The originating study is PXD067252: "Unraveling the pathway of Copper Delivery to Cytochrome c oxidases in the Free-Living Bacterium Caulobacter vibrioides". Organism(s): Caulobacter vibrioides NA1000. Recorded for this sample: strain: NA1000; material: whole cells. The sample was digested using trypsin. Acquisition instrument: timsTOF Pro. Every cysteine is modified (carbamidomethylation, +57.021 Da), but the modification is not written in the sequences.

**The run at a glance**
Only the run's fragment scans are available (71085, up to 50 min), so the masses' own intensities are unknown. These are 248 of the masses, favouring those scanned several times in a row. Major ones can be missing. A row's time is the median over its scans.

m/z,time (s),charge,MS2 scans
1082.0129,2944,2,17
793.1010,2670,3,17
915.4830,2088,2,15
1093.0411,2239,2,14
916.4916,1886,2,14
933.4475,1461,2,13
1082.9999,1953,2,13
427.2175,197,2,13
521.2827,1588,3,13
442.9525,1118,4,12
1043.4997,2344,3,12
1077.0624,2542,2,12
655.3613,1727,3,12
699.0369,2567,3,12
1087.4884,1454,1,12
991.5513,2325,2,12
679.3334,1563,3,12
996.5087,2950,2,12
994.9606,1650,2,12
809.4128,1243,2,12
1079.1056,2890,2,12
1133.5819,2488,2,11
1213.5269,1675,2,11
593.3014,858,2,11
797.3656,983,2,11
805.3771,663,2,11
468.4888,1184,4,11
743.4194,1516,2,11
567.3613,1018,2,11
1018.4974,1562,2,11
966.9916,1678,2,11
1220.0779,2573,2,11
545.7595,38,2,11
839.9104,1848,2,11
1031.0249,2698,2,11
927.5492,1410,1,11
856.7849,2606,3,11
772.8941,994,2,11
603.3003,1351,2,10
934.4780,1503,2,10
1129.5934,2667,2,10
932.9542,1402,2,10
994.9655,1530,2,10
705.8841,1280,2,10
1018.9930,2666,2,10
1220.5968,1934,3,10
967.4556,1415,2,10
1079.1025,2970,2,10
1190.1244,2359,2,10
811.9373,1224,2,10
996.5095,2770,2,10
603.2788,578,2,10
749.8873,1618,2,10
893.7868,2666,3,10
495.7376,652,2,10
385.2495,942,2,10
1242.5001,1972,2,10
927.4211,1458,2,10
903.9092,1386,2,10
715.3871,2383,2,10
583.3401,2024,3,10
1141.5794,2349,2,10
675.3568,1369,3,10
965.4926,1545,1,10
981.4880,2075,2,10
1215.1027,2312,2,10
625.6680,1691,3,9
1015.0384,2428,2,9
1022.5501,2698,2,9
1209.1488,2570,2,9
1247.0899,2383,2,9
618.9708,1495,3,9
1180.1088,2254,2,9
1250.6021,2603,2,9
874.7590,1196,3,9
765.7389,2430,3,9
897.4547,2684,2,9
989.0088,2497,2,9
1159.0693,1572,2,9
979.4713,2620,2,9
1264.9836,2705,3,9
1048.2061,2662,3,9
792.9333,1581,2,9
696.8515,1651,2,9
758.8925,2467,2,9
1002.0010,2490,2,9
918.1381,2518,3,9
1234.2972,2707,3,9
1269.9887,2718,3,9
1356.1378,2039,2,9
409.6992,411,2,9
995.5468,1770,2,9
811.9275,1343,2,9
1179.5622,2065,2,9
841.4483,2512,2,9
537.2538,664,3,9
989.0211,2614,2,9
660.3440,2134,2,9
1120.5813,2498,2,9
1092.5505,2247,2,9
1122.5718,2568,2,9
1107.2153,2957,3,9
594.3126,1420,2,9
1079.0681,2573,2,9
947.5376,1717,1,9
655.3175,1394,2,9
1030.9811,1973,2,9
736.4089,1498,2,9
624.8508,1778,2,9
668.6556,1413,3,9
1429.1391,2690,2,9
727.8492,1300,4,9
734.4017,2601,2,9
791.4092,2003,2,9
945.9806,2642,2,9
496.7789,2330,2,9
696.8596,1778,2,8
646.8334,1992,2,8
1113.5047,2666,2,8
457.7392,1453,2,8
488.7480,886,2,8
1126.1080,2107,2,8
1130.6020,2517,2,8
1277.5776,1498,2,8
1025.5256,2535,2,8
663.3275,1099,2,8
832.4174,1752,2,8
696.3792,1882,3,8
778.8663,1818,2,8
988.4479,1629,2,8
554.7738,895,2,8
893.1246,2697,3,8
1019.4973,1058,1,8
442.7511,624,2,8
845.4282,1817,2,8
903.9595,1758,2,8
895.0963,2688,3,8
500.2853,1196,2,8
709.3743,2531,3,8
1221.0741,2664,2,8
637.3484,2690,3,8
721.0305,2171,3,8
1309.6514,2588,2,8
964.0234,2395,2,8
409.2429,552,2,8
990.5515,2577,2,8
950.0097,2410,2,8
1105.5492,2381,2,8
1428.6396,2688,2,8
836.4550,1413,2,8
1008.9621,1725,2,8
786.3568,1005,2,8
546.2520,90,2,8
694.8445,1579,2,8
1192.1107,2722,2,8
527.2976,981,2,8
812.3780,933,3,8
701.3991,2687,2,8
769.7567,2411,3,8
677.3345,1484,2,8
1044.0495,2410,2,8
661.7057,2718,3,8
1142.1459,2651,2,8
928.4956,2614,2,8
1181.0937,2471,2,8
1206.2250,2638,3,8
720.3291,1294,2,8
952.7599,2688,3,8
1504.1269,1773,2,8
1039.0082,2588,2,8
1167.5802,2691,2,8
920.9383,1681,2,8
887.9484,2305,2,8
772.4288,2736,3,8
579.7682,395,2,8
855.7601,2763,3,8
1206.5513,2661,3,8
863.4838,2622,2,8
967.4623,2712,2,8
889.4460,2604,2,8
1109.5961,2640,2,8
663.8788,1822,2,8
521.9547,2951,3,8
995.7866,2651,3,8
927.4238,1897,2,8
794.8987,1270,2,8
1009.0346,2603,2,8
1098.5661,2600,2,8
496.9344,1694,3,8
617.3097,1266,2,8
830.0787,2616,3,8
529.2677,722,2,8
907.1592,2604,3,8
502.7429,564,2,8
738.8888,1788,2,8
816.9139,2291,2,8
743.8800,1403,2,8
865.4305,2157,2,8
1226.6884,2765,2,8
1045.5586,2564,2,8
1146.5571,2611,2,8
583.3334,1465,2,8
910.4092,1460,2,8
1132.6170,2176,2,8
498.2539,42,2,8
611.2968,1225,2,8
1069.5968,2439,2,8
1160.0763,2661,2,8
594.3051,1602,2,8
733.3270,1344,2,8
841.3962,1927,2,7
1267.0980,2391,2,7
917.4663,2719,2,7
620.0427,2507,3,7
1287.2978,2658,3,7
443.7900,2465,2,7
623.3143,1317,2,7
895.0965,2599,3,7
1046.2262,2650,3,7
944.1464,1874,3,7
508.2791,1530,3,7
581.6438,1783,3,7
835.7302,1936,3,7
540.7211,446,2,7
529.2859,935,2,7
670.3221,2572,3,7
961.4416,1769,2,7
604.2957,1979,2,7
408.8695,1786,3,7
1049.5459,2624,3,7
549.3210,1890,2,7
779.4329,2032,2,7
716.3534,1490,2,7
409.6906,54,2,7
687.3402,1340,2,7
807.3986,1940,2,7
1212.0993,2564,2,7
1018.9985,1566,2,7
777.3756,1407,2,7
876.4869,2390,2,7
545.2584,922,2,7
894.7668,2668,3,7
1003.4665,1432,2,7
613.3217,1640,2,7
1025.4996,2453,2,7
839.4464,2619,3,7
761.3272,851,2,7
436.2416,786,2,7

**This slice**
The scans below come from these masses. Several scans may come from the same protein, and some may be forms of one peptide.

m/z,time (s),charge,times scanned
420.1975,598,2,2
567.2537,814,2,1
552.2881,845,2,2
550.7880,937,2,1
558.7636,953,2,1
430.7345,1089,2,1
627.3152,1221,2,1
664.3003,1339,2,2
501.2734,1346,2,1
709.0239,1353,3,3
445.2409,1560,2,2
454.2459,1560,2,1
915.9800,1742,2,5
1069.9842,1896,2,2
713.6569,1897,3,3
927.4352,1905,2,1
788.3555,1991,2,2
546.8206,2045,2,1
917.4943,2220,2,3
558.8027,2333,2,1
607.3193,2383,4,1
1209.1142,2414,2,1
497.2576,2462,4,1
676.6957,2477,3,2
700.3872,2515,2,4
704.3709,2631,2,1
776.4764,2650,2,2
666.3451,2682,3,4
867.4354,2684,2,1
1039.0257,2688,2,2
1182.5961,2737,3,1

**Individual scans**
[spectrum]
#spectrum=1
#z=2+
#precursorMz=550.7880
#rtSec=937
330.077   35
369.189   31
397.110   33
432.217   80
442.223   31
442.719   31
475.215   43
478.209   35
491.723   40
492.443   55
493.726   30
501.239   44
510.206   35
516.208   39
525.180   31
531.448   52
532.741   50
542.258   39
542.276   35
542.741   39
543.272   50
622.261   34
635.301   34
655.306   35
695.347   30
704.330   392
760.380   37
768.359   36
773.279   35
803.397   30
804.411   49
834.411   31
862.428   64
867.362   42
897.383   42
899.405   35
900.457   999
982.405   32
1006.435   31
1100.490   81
Likeliest peptide: TVPVSGQGEAR
Certainty: 0.90
Protein: Conserved hypothetical membrane protein (CCNA_02920, A0A0H3CB05)
Peaks accounted for:
  432.217 y4
  442.223 y9-NH3²⁺
  542.276 prec-NH3²⁺
  704.330 y7
  803.397 y8
  900.457 y9

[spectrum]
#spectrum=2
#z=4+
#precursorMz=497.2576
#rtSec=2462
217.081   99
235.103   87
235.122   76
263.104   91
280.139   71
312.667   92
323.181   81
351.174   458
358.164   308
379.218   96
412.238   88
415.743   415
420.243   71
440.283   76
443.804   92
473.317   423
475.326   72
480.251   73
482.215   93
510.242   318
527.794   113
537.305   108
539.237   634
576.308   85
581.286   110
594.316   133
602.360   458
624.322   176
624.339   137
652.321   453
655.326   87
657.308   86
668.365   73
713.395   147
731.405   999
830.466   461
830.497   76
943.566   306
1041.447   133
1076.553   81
Likeliest peptide: AAHAMGLFDELVEEGKLR
Certainty: 0.99
Protein: Multifunctional fatty acid oxidation complex subunit alpha FadJ (fadJ, A0A0H3CEI3)
Peaks accounted for:
  263.104 int(FD)
  280.139 b3
  323.181 a4
  351.174 b4
  415.743 y7²⁺
  473.317 y4
  482.215 b5
  527.794 y9-H2O²⁺
  539.237 b6
  594.316 y10²⁺
  602.360 y5
  624.322 a7
  652.321 b7
  713.395 y6-H2O
  731.405 y6
  830.466 y7
  943.566 y8

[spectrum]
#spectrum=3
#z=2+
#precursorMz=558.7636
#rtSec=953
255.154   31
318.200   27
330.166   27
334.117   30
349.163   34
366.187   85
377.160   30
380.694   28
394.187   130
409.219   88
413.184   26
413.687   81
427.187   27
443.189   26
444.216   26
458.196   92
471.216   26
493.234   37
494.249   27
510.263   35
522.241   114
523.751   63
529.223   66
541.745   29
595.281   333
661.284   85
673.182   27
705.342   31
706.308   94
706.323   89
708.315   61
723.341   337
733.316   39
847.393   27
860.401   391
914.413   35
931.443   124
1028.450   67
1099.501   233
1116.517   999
Likeliest peptide: ANAHQGEAYR
Certainty: 0.99
Protein: Maleylpyruvate isomerase (CCNA_03683, A0A0H3CFM6)
Peaks accounted for:
  366.187 a4
  377.160 b4-NH3
  394.187 b4
  409.219 y3
  494.249 a5
  522.241 b5
  595.281 y5
  706.323 y6-NH3
  708.315 b7
  723.341 y6
  860.401 y7
  914.413 y8-NH3
  931.443 y8
  1028.450 y9-NH3
  1116.517 prec

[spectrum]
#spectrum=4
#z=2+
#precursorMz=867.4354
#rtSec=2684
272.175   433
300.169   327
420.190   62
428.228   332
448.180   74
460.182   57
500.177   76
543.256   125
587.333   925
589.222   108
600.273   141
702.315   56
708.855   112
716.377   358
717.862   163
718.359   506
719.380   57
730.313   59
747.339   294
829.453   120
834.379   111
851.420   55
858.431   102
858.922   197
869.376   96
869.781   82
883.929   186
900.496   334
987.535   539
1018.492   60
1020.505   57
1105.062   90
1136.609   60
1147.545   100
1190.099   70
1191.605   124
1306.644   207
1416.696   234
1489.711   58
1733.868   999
Likeliest peptide: WIQDGFSALEPMIAR
Certainty: 0.99
Protein: Maleylpyruvate isomerase (CCNA_03683, A0A0H3CFM6)
Peaks accounted for:
  272.175 a2
  300.169 b2
  428.228 b3
  448.180 int(QDGF)
  543.256 b4
  587.333 y5
  600.273 b5
  708.855 y13-H2O²⁺
  716.377 y6
  717.862 y13²⁺
  730.313 b6-NH3
  747.339 b6
  829.453 y7
  834.379 b7
  858.431 prec-H2O²⁺
  858.922 prec-NH3²⁺
  900.496 y8
  987.535 y9
  1018.492 b9
  1147.545 b10
  1191.605 y11
  1306.644 y12
  1416.696 y13-H2O
  1733.868 prec

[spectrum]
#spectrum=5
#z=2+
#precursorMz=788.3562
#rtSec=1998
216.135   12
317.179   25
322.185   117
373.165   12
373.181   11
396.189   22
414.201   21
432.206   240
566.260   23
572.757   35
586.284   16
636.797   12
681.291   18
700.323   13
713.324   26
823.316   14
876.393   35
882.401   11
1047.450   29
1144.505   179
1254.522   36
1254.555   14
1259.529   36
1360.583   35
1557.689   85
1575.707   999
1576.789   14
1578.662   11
Likeliest peptide: SKTDPGNYFEDFR
Certainty: 0.99
Protein: Dehydrogenase with MaoC-like domain/dehydrogenase with MaoC-like domain (CCNA_03771, A0A0H3CE00)
Peaks accounted for:
  216.135 b2
  317.179 b3
  322.185 y2
  414.201 b4-H2O
  432.206 b4
  566.260 y4
  572.757 y9²⁺
  586.284 b6
  700.323 b7
  713.324 y5
  876.393 y6
  1047.450 y8
  1144.505 y9
  1254.522 b11
  1259.529 y10
  1360.583 y11
  1575.707 prec

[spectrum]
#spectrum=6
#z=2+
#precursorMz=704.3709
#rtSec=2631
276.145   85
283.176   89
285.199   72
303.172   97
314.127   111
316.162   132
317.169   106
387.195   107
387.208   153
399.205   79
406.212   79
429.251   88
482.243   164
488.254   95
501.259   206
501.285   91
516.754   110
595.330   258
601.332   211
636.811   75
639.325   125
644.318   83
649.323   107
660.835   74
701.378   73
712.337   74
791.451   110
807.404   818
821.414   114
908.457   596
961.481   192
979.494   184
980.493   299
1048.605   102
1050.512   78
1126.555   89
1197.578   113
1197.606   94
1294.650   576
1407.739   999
Likeliest peptide: LPAFATPDLGFMK
Certainty: 0.99
Protein: Aminotransferase domain protein (CCNA_02496, A0A0H3CAN4)
Peaks accounted for:
  429.251 b4
  482.243 y4
  488.254 int(PAFAT)
  595.330 y5
  601.332 b6
  639.325 y12-NH3²⁺
  807.404 y7
  908.457 y8
  961.481 y9-H2O
  979.494 y9
  1126.555 y10
  1197.606 y11
  1294.650 y12
  1407.739 prec

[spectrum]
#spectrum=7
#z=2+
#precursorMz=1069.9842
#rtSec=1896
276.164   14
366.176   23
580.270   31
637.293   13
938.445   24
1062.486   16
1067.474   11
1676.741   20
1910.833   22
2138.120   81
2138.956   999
Likeliest peptide: IDHVDGMAVEEAEHQMATR
Certainty: 0.90
Protein: Dehydrogenase with MaoC-like domain/dehydrogenase with MaoC-like domain (CCNA_03771, A0A0H3CE00)
Peaks accounted for:
  276.164 y2
  366.176 b3
  580.270 b5
  637.293 b6
  938.445 b9
  1067.474 b10
  1910.833 y17
  2138.956 prec

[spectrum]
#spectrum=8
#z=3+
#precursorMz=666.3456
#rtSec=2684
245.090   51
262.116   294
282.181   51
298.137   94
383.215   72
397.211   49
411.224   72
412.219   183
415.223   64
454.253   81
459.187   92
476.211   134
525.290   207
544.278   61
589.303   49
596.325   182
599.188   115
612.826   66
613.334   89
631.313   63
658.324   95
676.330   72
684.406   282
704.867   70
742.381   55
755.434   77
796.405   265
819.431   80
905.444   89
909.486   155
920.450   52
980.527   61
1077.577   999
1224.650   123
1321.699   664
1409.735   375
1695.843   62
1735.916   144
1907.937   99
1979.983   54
Likeliest peptide: FNVDLSPFPALEAAAAHAR
Certainty: 0.99
Protein: Maleylpyruvate isomerase (CCNA_03683, A0A0H3CFM6)
Peaks accounted for:
  245.090 b2-NH3
  262.116 b2
  282.181 int(PAL)
  383.215 y3
  411.224 int(PALE)
  454.253 y4
  459.187 b4-NH3
  476.211 b4
  525.290 y5
  589.303 b5
  596.325 y6
  612.826 y12²⁺
  613.334 y12²⁺ isotope
  658.324 b6-H2O
  676.330 b6
  704.867 y14²⁺
  796.405 y8
  909.486 y9
  920.450 b8
  980.527 y10
  1077.577 y11
  1224.650 y12
  1321.699 y13
  1735.916 y17

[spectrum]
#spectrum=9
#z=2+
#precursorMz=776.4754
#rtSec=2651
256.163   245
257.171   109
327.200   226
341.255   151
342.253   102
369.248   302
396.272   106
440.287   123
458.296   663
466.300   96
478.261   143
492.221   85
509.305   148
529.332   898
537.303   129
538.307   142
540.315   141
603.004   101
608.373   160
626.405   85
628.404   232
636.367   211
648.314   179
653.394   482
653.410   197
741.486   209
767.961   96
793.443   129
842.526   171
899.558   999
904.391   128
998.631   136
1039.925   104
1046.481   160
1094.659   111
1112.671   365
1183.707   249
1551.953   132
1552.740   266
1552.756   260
Likeliest peptide: LAALANVGTLVAPLTK
Certainty: 0.99
Protein: Aminotransferase domain protein (CCNA_02496, A0A0H3CAN4)
Peaks accounted for:
  256.163 b3
  341.255 a4
  369.248 b4
  440.287 b5
  458.296 y4
  529.332 y5
  537.303 b6-NH3
  628.404 y6
  636.367 b7-NH3
  653.394 b7
  741.486 y7
  767.961 prec-NH3²⁺
  793.443 b9-H2O
  842.526 y8
  899.558 y9
  998.631 y10
  1094.659 b12
  1112.671 y11
  1183.707 y12
  1551.953 prec

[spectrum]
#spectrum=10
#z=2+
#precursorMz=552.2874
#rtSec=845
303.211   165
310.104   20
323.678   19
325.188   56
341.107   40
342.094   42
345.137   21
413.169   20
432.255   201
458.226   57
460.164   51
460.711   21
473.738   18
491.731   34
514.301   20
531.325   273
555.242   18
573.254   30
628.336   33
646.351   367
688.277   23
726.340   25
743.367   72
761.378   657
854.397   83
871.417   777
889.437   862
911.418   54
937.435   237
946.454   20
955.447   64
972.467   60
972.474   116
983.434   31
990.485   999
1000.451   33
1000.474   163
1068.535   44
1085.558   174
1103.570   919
Likeliest peptide: LTQDDVEKR
Certainty: 0.99
Protein: Multifunctional fatty acid oxidation complex subunit alpha FadJ (fadJ, A0A0H3CEI3)
Peaks accounted for:
  303.211 y2
  323.678 y5²⁺
  325.188 b3-H2O
  432.255 y3
  458.226 b4
  460.164 int(TQDD)
  514.301 y4-NH3
  531.325 y4
  555.242 b5-H2O
  573.254 b5
  628.336 y5-H2O
  646.351 y5
  743.367 y6-H2O
  761.378 y6
  889.437 y7
  972.474 y8-H2O
  990.485 y8
  1103.570 prec

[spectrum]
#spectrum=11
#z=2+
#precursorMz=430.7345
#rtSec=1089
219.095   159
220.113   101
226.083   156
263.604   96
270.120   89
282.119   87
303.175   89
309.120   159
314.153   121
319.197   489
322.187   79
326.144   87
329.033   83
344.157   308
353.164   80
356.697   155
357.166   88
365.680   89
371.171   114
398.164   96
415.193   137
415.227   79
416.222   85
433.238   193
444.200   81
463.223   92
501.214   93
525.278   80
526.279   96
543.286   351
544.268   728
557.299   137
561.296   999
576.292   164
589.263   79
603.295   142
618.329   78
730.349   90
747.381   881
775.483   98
Likeliest peptide: LWQNTAK
Certainty: 0.98
Protein: Dehydrogenase with MaoC-like domain/dehydrogenase with MaoC-like domain (CCNA_03771, A0A0H3CE00)
Peaks accounted for:
  319.197 y3
  326.144 int(QNT-H2O)
  344.157 int(QNT)
  365.680 y6-NH3²⁺
  415.193 int(QNTA)
  415.227 y4-H2O
  416.222 y4-NH3
  433.238 y4
  543.286 y5-H2O
  544.268 y5-NH3
  561.296 y5
  730.349 y6-NH3
  747.381 y6

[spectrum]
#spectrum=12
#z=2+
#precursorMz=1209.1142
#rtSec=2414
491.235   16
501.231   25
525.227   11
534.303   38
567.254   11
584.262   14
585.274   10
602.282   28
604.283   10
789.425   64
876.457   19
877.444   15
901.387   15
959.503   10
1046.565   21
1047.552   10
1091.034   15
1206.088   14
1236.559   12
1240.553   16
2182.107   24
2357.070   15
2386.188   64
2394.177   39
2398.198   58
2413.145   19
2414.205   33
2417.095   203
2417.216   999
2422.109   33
Likeliest peptide: SEGQVTPEESLTLGLSPGTPVYR
Certainty: 0.90
Protein: GntR-family transcriptional regulator (CCNA_00454, A0A0H3C5X5)
Peaks accounted for:
  501.231 b5
  534.303 y4
  584.262 b6-H2O
  602.282 b6
  789.425 y7
  876.457 y8
  1046.565 y10
  2417.216 prec

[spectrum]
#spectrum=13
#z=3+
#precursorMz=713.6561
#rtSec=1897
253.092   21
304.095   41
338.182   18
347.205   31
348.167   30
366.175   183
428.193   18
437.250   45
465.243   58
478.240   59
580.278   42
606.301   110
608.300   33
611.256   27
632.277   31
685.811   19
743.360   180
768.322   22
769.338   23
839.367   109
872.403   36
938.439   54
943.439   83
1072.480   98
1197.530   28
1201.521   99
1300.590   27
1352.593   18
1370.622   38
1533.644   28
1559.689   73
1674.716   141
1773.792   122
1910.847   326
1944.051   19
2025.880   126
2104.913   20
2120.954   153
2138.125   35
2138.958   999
The same neutral mass as scan 7, in a different charge state and at about the same time. The peaks in common include that scan's b3, b5, b9 and y17.
Likeliest peptide: IDHVDGMAVEEAEHQMATR
Certainty: 0.99
Protein: Dehydrogenase with MaoC-like domain/dehydrogenase with MaoC-like domain (CCNA_03771, A0A0H3CE00)
Peaks accounted for:
  253.092 int(DH)
  304.095 int(DGM)
  338.182 a3
  347.205 y3
  348.167 b3-H2O
  366.175 b3
  428.193 y7-NH3²⁺
  437.250 a4
  465.243 b4
  478.240 y4
  580.278 b5
  606.301 y5
  743.360 y6
  839.367 b8
  872.403 y7
  938.439 b9
  943.439 y8
  1072.480 y9
  1201.521 y10
  1300.590 y11
  1533.644 b14
  1559.689 y14
  1674.716 y15
  1773.792 y16
  1910.847 y17
  2025.880 y18
  2138.958 prec

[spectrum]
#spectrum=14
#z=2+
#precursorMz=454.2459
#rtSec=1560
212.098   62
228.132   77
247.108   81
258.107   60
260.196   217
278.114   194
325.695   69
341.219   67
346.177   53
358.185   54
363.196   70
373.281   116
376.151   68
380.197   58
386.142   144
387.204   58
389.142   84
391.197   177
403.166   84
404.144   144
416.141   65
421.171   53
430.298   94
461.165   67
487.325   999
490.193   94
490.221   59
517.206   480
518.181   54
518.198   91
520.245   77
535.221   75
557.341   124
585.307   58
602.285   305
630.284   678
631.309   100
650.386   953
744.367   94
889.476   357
Likeliest peptide: QEYGGLIK
Certainty: 0.99
Protein: Propionyl-CoA carboxylase beta chain (CCNA_02054, A0A0H3CB02)
Peaks accounted for:
  228.132 int(GGL)
  258.107 b2
  260.196 y2
  278.114 int(YGG)
  325.695 y6²⁺
  341.219 int(GGLI)
  373.281 y3
  391.197 int(YGGL)
  403.166 b3-H2O
  404.144 b3-NH3
  421.171 b3
  430.298 y4
  461.165 b4-NH3
  487.325 y5
  517.206 b5-H2O
  518.181 b5-NH3
  535.221 b5
  630.284 b6-H2O
  650.386 y6
  744.367 b7-NH3

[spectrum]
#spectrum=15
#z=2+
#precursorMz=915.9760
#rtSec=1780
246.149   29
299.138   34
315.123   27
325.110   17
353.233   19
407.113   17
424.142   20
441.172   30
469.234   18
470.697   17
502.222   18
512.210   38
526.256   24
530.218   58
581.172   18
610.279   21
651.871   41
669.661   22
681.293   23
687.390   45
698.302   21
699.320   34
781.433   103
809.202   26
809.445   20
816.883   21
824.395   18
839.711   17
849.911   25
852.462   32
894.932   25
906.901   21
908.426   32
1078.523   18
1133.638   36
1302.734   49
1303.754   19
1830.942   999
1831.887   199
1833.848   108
Likeliest peptide: SQGADAPAPLAAPHLTSAR
Certainty: 0.60
Protein: Conserved hypothetical membrane protein (CCNA_02920, A0A0H3CB05), if the peptide is right
Peaks accounted for:
  441.172 b5-H2O
  502.222 a6
  512.210 b6-H2O
  530.218 b6
  681.293 b8-NH3
  698.302 b8
  781.433 y7
  852.462 y8
  1133.638 y11
  1830.942 prec

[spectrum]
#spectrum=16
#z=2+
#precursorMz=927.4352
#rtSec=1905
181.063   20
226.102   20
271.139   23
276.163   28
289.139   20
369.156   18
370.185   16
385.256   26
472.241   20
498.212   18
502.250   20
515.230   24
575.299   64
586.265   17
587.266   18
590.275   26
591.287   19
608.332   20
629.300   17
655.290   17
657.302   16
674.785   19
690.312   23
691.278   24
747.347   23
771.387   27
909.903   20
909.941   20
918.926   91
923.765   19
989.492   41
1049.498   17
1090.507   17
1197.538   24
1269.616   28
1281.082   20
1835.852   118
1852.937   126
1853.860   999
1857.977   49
Likeliest peptide: EWAQAAHAELGDMPATR
Certainty: 0.90
Protein: Transmembrane protein (CCNA_03286, A0A0H3CCR4)
Peaks accounted for:
  276.163 y2
  369.156 b3-H2O
  515.230 b4
  575.299 y5
  586.265 b5
  657.302 b6
  747.347 y7
  918.926 prec-NH3²⁺
  1090.507 b10-NH3
  1853.860 prec

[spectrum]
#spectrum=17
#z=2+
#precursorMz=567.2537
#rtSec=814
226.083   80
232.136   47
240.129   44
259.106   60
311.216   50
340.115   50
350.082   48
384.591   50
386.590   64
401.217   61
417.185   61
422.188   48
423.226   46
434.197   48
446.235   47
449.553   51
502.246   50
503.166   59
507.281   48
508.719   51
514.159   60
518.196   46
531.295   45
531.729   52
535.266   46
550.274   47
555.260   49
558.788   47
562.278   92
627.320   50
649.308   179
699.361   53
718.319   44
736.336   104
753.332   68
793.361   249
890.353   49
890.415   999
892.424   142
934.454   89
Likeliest peptide: ENPGSSQAMGR
Certainty: 0.99
Protein: Heparan-alpha-glucosaminide N-acetyltransferase catalytic domain-containing protein (CCNA_00575, A0A0H3C5T0)
Peaks accounted for:
  226.083 b2-H2O
  562.278 y5
  649.308 y6
  736.336 y7
  793.361 y8
  890.415 y9

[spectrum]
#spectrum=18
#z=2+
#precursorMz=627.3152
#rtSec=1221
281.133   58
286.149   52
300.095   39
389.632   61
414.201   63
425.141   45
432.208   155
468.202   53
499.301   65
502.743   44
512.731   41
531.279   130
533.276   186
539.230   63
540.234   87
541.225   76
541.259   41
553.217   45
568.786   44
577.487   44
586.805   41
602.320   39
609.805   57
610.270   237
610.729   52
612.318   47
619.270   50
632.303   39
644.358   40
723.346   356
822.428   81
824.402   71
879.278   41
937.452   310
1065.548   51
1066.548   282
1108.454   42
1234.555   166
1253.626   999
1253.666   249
Likeliest peptide: TSKDVIATCMK
Certainty: 0.99
Protein: Multifunctional fatty acid oxidation complex subunit alpha FadJ (fadJ, A0A0H3CEI3)
Peaks accounted for:
  414.201 b4-H2O
  432.208 b4
  531.279 b5
  533.276 y9²⁺
  539.230 y4
  610.270 y5
  644.358 b6
  723.346 y6
  822.428 y7
  937.452 y8
  1065.548 y9
  1253.626 prec

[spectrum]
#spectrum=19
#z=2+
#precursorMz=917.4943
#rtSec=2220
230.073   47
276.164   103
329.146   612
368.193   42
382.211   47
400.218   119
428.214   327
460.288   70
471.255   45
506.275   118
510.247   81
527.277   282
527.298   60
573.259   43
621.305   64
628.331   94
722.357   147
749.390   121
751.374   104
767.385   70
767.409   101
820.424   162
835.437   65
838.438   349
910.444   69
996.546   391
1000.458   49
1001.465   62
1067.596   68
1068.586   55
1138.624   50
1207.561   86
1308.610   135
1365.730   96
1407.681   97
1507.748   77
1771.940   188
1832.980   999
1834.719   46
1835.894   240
Likeliest peptide: ALGQTGPAAAPPNLDALTR
Certainty: 0.90
Protein: Conserved hypothetical membrane protein (CCNA_02920, A0A0H3CB05)
Peaks accounted for:
  276.164 y2
  400.218 int(LGQT)
  460.288 y4
  471.255 b5
  749.390 b9-H2O
  767.409 b9
  820.424 b10-H2O
  838.438 b10
  996.546 y9
  1067.596 y10
  1138.624 y11
Another precursor seems to contribute: NDVVVTDQELTDAIM[Oxidation]R (2+), giving b3 329.146, b4 428.214, y4 506.275, y5 621.305, b6 628.331, y7 835.437, b9 1000.458, y10 1207.561, y11 1308.610, y12 1407.681

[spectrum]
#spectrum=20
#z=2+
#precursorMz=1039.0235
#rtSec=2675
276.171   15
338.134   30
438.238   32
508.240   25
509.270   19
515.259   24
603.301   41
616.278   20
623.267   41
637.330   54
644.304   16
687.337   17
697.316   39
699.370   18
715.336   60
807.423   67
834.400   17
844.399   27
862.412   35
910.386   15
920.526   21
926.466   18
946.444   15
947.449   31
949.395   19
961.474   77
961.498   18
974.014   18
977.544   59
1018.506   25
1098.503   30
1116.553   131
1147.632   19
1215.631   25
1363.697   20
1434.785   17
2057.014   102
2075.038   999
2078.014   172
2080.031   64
Likeliest peptide: GVAWTEAFVGLNQTGWGQR
Certainty: 0.90
Protein: DUF2490 domain-containing protein (CCNA_01347, A0A0H3C723)
Peaks accounted for:
  515.259 b5
  603.301 y5
  644.304 b6
  715.336 b7
  844.399 b8-H2O
  862.412 b8
  946.444 y8
  961.474 b9
  1018.506 b10
  1116.553 y10
  1215.631 y11
Another precursor seems to contribute: EPELGDWTGLGLAVQAYQK (2+), giving y4 509.270, y5 637.330, y9 977.544, b10 1098.503

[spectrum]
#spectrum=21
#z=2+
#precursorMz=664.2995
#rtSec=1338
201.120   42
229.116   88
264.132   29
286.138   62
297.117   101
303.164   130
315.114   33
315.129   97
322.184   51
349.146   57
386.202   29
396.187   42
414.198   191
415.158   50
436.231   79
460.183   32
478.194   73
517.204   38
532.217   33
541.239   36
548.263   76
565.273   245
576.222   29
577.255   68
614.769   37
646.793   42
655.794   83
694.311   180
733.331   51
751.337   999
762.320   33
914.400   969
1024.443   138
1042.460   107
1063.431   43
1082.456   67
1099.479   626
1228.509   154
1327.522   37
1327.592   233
Likeliest peptide: VEGM[Oxidation]TIDDFER
Certainty: 0.90
Protein: Strawberry notch helicase C domain-containing protein (B7Z12_21775, A0A258CPR6)
Peaks accounted for:
  201.120 a2
  229.116 b2
  286.138 b3
  415.158 b4-H2O
  541.239 y9-H2O²⁺
  614.769 y10²⁺
  655.794 prec-NH3²⁺
  762.320 b7
  1024.443 b9
  1042.460 y8
  1082.456 y9-NH3
  1099.479 y9
  1228.509 y10
  1327.592 prec

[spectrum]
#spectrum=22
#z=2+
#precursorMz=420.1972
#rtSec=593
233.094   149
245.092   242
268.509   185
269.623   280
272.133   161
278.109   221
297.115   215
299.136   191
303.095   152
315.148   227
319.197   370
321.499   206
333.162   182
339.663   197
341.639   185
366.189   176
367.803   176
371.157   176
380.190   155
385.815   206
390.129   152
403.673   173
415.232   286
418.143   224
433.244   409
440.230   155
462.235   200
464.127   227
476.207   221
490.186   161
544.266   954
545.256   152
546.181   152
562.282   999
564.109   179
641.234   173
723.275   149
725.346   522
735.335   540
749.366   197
Likeliest peptide: NYENTAK
Certainty: 0.98
Protein: Multifunctional fatty acid oxidation complex subunit alpha FadJ (fadJ, A0A0H3CEI3)
Peaks accounted for:
  319.197 y3
  390.129 b3-NH3
  415.232 y4-H2O
  433.244 y4
  544.266 y5-H2O
  545.256 y5-NH3
  562.282 y5
  725.346 y6

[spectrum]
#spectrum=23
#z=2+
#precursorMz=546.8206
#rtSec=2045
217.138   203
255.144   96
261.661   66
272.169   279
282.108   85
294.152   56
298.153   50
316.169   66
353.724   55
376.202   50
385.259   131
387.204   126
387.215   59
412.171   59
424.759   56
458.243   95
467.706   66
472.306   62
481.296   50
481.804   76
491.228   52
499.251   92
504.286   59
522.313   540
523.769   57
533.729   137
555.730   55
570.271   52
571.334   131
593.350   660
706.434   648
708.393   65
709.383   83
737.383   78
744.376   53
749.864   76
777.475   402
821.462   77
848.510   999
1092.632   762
Likeliest peptide: MIAALAHLPR
Certainty: 0.99
Protein: Conserved hypothetical membrane protein (CCNA_02920, A0A0H3CB05)
Peaks accounted for:
  217.138 a2
  255.144 y2-NH3
  272.169 y2
  298.153 b3-H2O
  316.169 b3
  353.724 y6²⁺
  385.259 y3
  387.204 b4
  424.759 y8²⁺
  481.296 y9²⁺
  522.313 y4
  571.334 b6
  593.350 y5
  706.434 y6
  708.393 b7
  777.475 y7
  821.462 b8
  848.510 y8
  1092.632 prec

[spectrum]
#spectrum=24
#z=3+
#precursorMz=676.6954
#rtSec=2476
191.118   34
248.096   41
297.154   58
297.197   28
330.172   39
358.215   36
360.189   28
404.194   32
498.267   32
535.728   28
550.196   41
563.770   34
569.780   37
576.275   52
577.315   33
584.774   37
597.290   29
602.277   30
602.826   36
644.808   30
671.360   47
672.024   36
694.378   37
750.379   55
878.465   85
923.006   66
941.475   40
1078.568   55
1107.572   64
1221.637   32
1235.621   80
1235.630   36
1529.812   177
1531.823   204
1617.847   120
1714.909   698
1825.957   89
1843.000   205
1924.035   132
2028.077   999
Likeliest peptide: NAKPSPVVEEVIRDFAEK
Certainty: 0.90
Protein: Multifunctional fatty acid oxidation complex subunit alpha FadJ (fadJ, A0A0H3CEI3)
Peaks accounted for:
  297.154 b3-NH3
  330.172 y3-NH3
  498.267 b5
  577.315 b6-H2O
  694.378 b7
  878.465 y7
  941.475 b17²⁺
  1235.630 y10
  1617.847 y14
  1714.909 y15
  1825.957 y16-NH3
  1843.000 y16
  2028.077 prec

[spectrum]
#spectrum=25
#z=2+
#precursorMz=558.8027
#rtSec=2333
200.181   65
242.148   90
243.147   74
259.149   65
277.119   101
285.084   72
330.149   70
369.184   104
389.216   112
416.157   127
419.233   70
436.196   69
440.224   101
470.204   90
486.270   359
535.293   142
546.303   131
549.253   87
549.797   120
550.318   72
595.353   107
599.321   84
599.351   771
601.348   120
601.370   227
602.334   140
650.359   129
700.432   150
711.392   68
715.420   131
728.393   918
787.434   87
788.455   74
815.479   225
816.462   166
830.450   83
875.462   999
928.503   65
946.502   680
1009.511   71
Likeliest peptide: GLAFELRPVD
Certainty: 0.99
Protein: Maleylpyruvate isomerase (CCNA_03683, A0A0H3CFM6)
Peaks accounted for:
  242.148 b3
  277.119 int(FE)
  389.216 b4
  486.270 y4
  546.303 int(FELR)
  549.797 prec-H2O²⁺
  599.351 y5
  728.393 y6
  787.434 b7
  875.462 y7
  928.503 y8-H2O
  946.502 y8

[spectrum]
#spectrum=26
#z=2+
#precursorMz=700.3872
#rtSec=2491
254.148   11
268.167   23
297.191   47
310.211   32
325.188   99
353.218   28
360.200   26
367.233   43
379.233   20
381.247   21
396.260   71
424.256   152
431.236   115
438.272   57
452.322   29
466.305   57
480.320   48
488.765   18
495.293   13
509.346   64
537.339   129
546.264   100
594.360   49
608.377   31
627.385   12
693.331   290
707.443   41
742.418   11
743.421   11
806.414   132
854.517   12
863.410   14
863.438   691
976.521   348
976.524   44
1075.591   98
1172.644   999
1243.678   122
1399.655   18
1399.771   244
Likeliest peptide: VGAPVIGLFDAGGAR
Certainty: 0.99
Protein: Propionyl-CoA carboxylase beta chain (CCNA_02054, A0A0H3CB02)
Peaks accounted for:
  268.167 int(APV)
  297.191 a4
  310.211 int(PVI)
  325.188 b4
  360.200 y4
  367.233 int(PVIG)
  381.247 int(APVI)
  396.260 a5
  424.256 b5
  431.236 y5
  480.320 int(PVIGL)
  488.765 y10²⁺
  509.346 a6
  537.339 b6
  546.264 y6
  594.360 b7
  627.385 int(PVIGLF)
  693.331 y7
  707.443 b8
  806.414 y8
  854.517 b9
  863.438 y9
  976.521 y10
  1075.591 y11
  1172.644 y12
  1243.678 y13
  1399.771 prec

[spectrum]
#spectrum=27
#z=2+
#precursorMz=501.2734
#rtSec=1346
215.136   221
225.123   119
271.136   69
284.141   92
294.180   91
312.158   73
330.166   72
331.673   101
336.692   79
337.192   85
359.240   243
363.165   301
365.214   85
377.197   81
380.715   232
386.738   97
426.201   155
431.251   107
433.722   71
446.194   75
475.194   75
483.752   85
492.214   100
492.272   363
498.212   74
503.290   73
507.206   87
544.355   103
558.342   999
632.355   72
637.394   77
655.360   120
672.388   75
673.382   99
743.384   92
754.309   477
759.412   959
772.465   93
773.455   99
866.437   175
Likeliest peptide: ELSNPWKK
Certainty: 0.90
Protein: Propionyl-CoA carboxylase beta chain (CCNA_02054, A0A0H3CB02)
Peaks accounted for:
  215.136 a2
  225.123 b2-H2O
  284.141 int(PW)
  312.158 b3-H2O
  330.166 b3
  336.692 y5²⁺
  426.201 b4-H2O
  492.272 prec-H2O²⁺
  558.342 y4
  655.360 y5-NH3
  672.388 y5
  759.412 y6

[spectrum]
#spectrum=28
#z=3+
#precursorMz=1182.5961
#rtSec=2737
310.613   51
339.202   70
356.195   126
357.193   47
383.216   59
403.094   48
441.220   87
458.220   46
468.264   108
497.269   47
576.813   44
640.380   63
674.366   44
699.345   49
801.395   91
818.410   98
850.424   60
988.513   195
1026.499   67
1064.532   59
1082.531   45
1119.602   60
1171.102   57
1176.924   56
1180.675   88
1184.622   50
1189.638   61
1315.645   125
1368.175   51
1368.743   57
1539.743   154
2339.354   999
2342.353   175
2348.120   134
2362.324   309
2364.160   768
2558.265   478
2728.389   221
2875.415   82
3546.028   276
Likeliest peptide: ANVALSDFVAPIGQGADYVGGFAVTAGHGEDEIVAK
Certainty: 0.60
Protein: Methionine synthase (CCNA_02221, A0A0H3CA50), if the peptide is right
Peaks accounted for:
  339.202 int(APIG)
  356.195 b4
  674.366 y6
  818.410 b8
  988.513 b10
  1176.924 prec-NH3³⁺
  2348.120 y24
  2558.265 y26
  2728.389 y28
  2875.415 y29

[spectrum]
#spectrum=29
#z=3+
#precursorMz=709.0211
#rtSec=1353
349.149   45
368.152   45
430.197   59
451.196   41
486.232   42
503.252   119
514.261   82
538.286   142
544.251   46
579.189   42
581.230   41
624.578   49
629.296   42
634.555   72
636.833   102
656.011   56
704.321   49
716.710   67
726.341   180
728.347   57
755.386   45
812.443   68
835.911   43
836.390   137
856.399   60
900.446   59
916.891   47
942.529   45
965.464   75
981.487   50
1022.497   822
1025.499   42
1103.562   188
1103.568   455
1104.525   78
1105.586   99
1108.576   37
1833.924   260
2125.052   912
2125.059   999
Likeliest peptide: YQGIRPAPGYPAQPDHTEK
Certainty: 0.90
Protein: Methionine synthase (CCNA_02221, A0A0H3CA50)
Peaks accounted for:
  349.149 b3
  451.196 int(PDHT)
  486.232 int(PAPGY)
  514.261 y4
  629.296 y5
  726.341 y6
  836.390 y7-H2O
  981.487 y18²⁺
  1022.497 y9
  1103.562 b10
  1833.924 y17
  2125.052 prec

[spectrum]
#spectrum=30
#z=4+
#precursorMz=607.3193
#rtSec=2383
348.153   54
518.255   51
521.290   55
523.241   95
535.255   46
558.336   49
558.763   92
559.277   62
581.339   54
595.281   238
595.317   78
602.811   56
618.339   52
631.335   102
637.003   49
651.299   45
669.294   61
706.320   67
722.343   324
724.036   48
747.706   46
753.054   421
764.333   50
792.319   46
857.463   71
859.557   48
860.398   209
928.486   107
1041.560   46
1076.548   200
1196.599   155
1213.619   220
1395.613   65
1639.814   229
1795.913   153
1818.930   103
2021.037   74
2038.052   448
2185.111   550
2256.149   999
Compared with scan 25, this peptide measures about 1309.66 Da heavier. Shifted by that mass: that scan's y4 to 1795.913 (y16 here), y6 to 2038.052 (y18 here), y7 to 2185.111 (y19 here), y8 to 2256.149 (y20 here).
Likeliest peptide: GLAFELRPVDLVANAHQGEAYR
Certainty: 0.99
Protein: Maleylpyruvate isomerase (CCNA_03683, A0A0H3CFM6)
Peaks accounted for:
  348.153 int(AFE)
  518.255 b5
  523.241 y9²⁺
  558.763 y10²⁺
  595.281 y5
  602.811 prec-H2O⁴⁺
  631.335 b6
  637.003 y17³⁺
  706.320 y6-NH3
  722.343 y13²⁺
  860.398 y7
  1639.814 y15
  1795.913 y16
  2021.037 y18-NH3
  2038.052 y18
  2185.111 y19
  2256.149 y20

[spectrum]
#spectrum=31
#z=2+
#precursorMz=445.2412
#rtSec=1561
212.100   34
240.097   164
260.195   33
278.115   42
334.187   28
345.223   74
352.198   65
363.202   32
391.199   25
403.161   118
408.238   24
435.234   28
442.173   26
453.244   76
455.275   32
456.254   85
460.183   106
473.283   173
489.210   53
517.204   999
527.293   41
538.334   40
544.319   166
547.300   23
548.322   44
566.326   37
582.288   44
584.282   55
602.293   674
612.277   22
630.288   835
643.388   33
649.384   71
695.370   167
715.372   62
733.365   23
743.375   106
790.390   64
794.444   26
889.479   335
Likeliest peptide: QE[Dehydrated]YGGLIK
Certainty: 0.45
Protein: Propionyl-CoA carboxylase beta chain (CCNA_02054, A0A0H3CB02), if the peptide is right
Peaks accounted for:
  212.100 a2
  240.097 b2
  260.195 y2
  278.115 int(YGG)
  391.199 int(YGGL)
  403.161 b3
  442.173 b4-H2O
  460.183 b4
  489.210 a5
  517.204 b5
  602.293 a6
  612.277 b6-H2O
  630.288 b6
  743.375 b7
  889.479 prec

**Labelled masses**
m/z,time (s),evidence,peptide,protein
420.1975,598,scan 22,NYENTAK,fadJ
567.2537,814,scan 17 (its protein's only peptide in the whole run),ENPGSSQAMGR,Heparan-alpha-glucosaminide N-acetyltransferase catalytic domain-containing protein (A0A0H3C5T0) (rests on one peptide)
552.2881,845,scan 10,LTQDDVEKR,fadJ
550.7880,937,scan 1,TVPVSGQGEAR,Conserved hypothetical membrane protein (A0A0H3CB05)
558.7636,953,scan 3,ANAHQGEAYR,Maleylpyruvate isomerase (A0A0H3CFM6)
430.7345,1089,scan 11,LWQNTAK,Dehydrogenase with MaoC-like domain/dehydrogenase with MaoC-like domain (A0A0H3CE00)
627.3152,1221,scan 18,TSKDVIATCMK,fadJ
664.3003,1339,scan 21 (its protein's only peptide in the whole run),VEGM[Oxidation]TIDDFER,Strawberry notch helicase C domain-containing protein (A0A258CPR6) (rests on one peptide)
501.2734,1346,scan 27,ELSNPWKK,Propionyl-CoA carboxylase beta chain (A0A0H3CB02)
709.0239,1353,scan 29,YQGIRPAPGYPAQPDHTEK,Methionine synthase (A0A0H3CA50)
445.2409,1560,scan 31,QE[Dehydrated]YGGLIK (only a guess),"Propionyl-CoA carboxylase beta chain (A0A0H3CB02), if the peptide is right"
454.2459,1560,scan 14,QEYGGLIK,Propionyl-CoA carboxylase beta chain (A0A0H3CB02)
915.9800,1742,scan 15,SQGADAPAPLAAPHLTSAR (uncertain),"Conserved hypothetical membrane protein (A0A0H3CB05), if the peptide is right"
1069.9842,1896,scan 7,IDHVDGMAVEEAEHQMATR,Dehydrogenase with MaoC-like domain/dehydrogenase with MaoC-like domain (A0A0H3CE00)
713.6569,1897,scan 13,IDHVDGMAVEEAEHQMATR,Dehydrogenase with MaoC-like domain/dehydrogenase with MaoC-like domain (A0A0H3CE00)
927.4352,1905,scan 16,EWAQAAHAELGDMPATR,Transmembrane protein (A0A0H3CCR4)
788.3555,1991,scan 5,SKTDPGNYFEDFR,Dehydrogenase with MaoC-like domain/dehydrogenase with MaoC-like domain (A0A0H3CE00)
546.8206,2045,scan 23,MIAALAHLPR,Conserved hypothetical membrane protein (A0A0H3CB05)
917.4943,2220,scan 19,ALGQTGPAAAPPNLDALTR,Conserved hypothetical membrane protein (A0A0H3CB05)
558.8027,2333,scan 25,GLAFELRPVD,Maleylpyruvate isomerase (A0A0H3CFM6)
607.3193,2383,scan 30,GLAFELRPVDLVANAHQGEAYR,Maleylpyruvate isomerase (A0A0H3CFM6)
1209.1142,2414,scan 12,SEGQVTPEESLTLGLSPGTPVYR,GntR-family transcriptional regulator (A0A0H3C5X5)
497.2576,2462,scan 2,AAHAMGLFDELVEEGKLR,fadJ
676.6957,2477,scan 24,NAKPSPVVEEVIRDFAEK,fadJ
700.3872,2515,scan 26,VGAPVIGLFDAGGAR,Propionyl-CoA carboxylase beta chain (A0A0H3CB02)
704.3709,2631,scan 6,LPAFATPDLGFMK,Aminotransferase domain protein (A0A0H3CAN4)
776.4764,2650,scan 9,LAALANVGTLVAPLTK,Aminotransferase domain protein (A0A0H3CAN4)
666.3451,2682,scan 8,FNVDLSPFPALEAAAAHAR,Maleylpyruvate isomerase (A0A0H3CFM6)
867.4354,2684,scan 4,WIQDGFSALEPMIAR,Maleylpyruvate isomerase (A0A0H3CFM6)
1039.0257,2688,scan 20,GVAWTEAFVGLNQTGWGQR,DUF2490 domain-containing protein (A0A0H3C723)
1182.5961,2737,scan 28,ANVALSDFVAPIGQGADYVGGFAVTAGHGEDEIVAK (uncertain),"Methionine synthase (A0A0H3CA50), if the peptide is right"

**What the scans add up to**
- Scans 1, 19 and 23: 3 peptides of Conserved hypothetical membrane protein (CCNA_02920, A0A0H3CB05). These scans cover residues 1-10, 325-335 and 637-655 of its 723 residues. Scan 15 may belong here too.
- Scans 2, 10, 18, 22 and 24: 5 peptides of Multifunctional fatty acid oxidation complex subunit alpha FadJ (fadJ, A0A0H3CEI3). These scans cover residues 170-187, 350-356, 360-368, 460-470 and 576-593 of its 696 residues.
- Scans 3, 4, 8, 25 and 30: 5 peptides of Maleylpyruvate isomerase (CCNA_03683, A0A0H3CFM6). These scans cover residues 25-46, 134-148 and 176-194 of its 210 residues.
- Scans 5, 7, 11 and 13: 3 peptides of Dehydrogenase with MaoC-like domain/dehydrogenase with MaoC-like domain (CCNA_03771, A0A0H3CE00). These scans cover residues 2-14 and 204-229 of its 348 residues.
- Scans 6 and 9: 2 peptides of Aminotransferase domain protein (CCNA_02496, A0A0H3CAN4). These scans cover residues 160-175 and 510-522 of its 524 residues.
- Scans 14, 26 and 27: 3 peptides of Propionyl-CoA carboxylase beta chain (CCNA_02054, A0A0H3CB02). These scans cover residues 118-132, 370-377 and 497-504 of its 510 residues. Scan 31 may belong here too.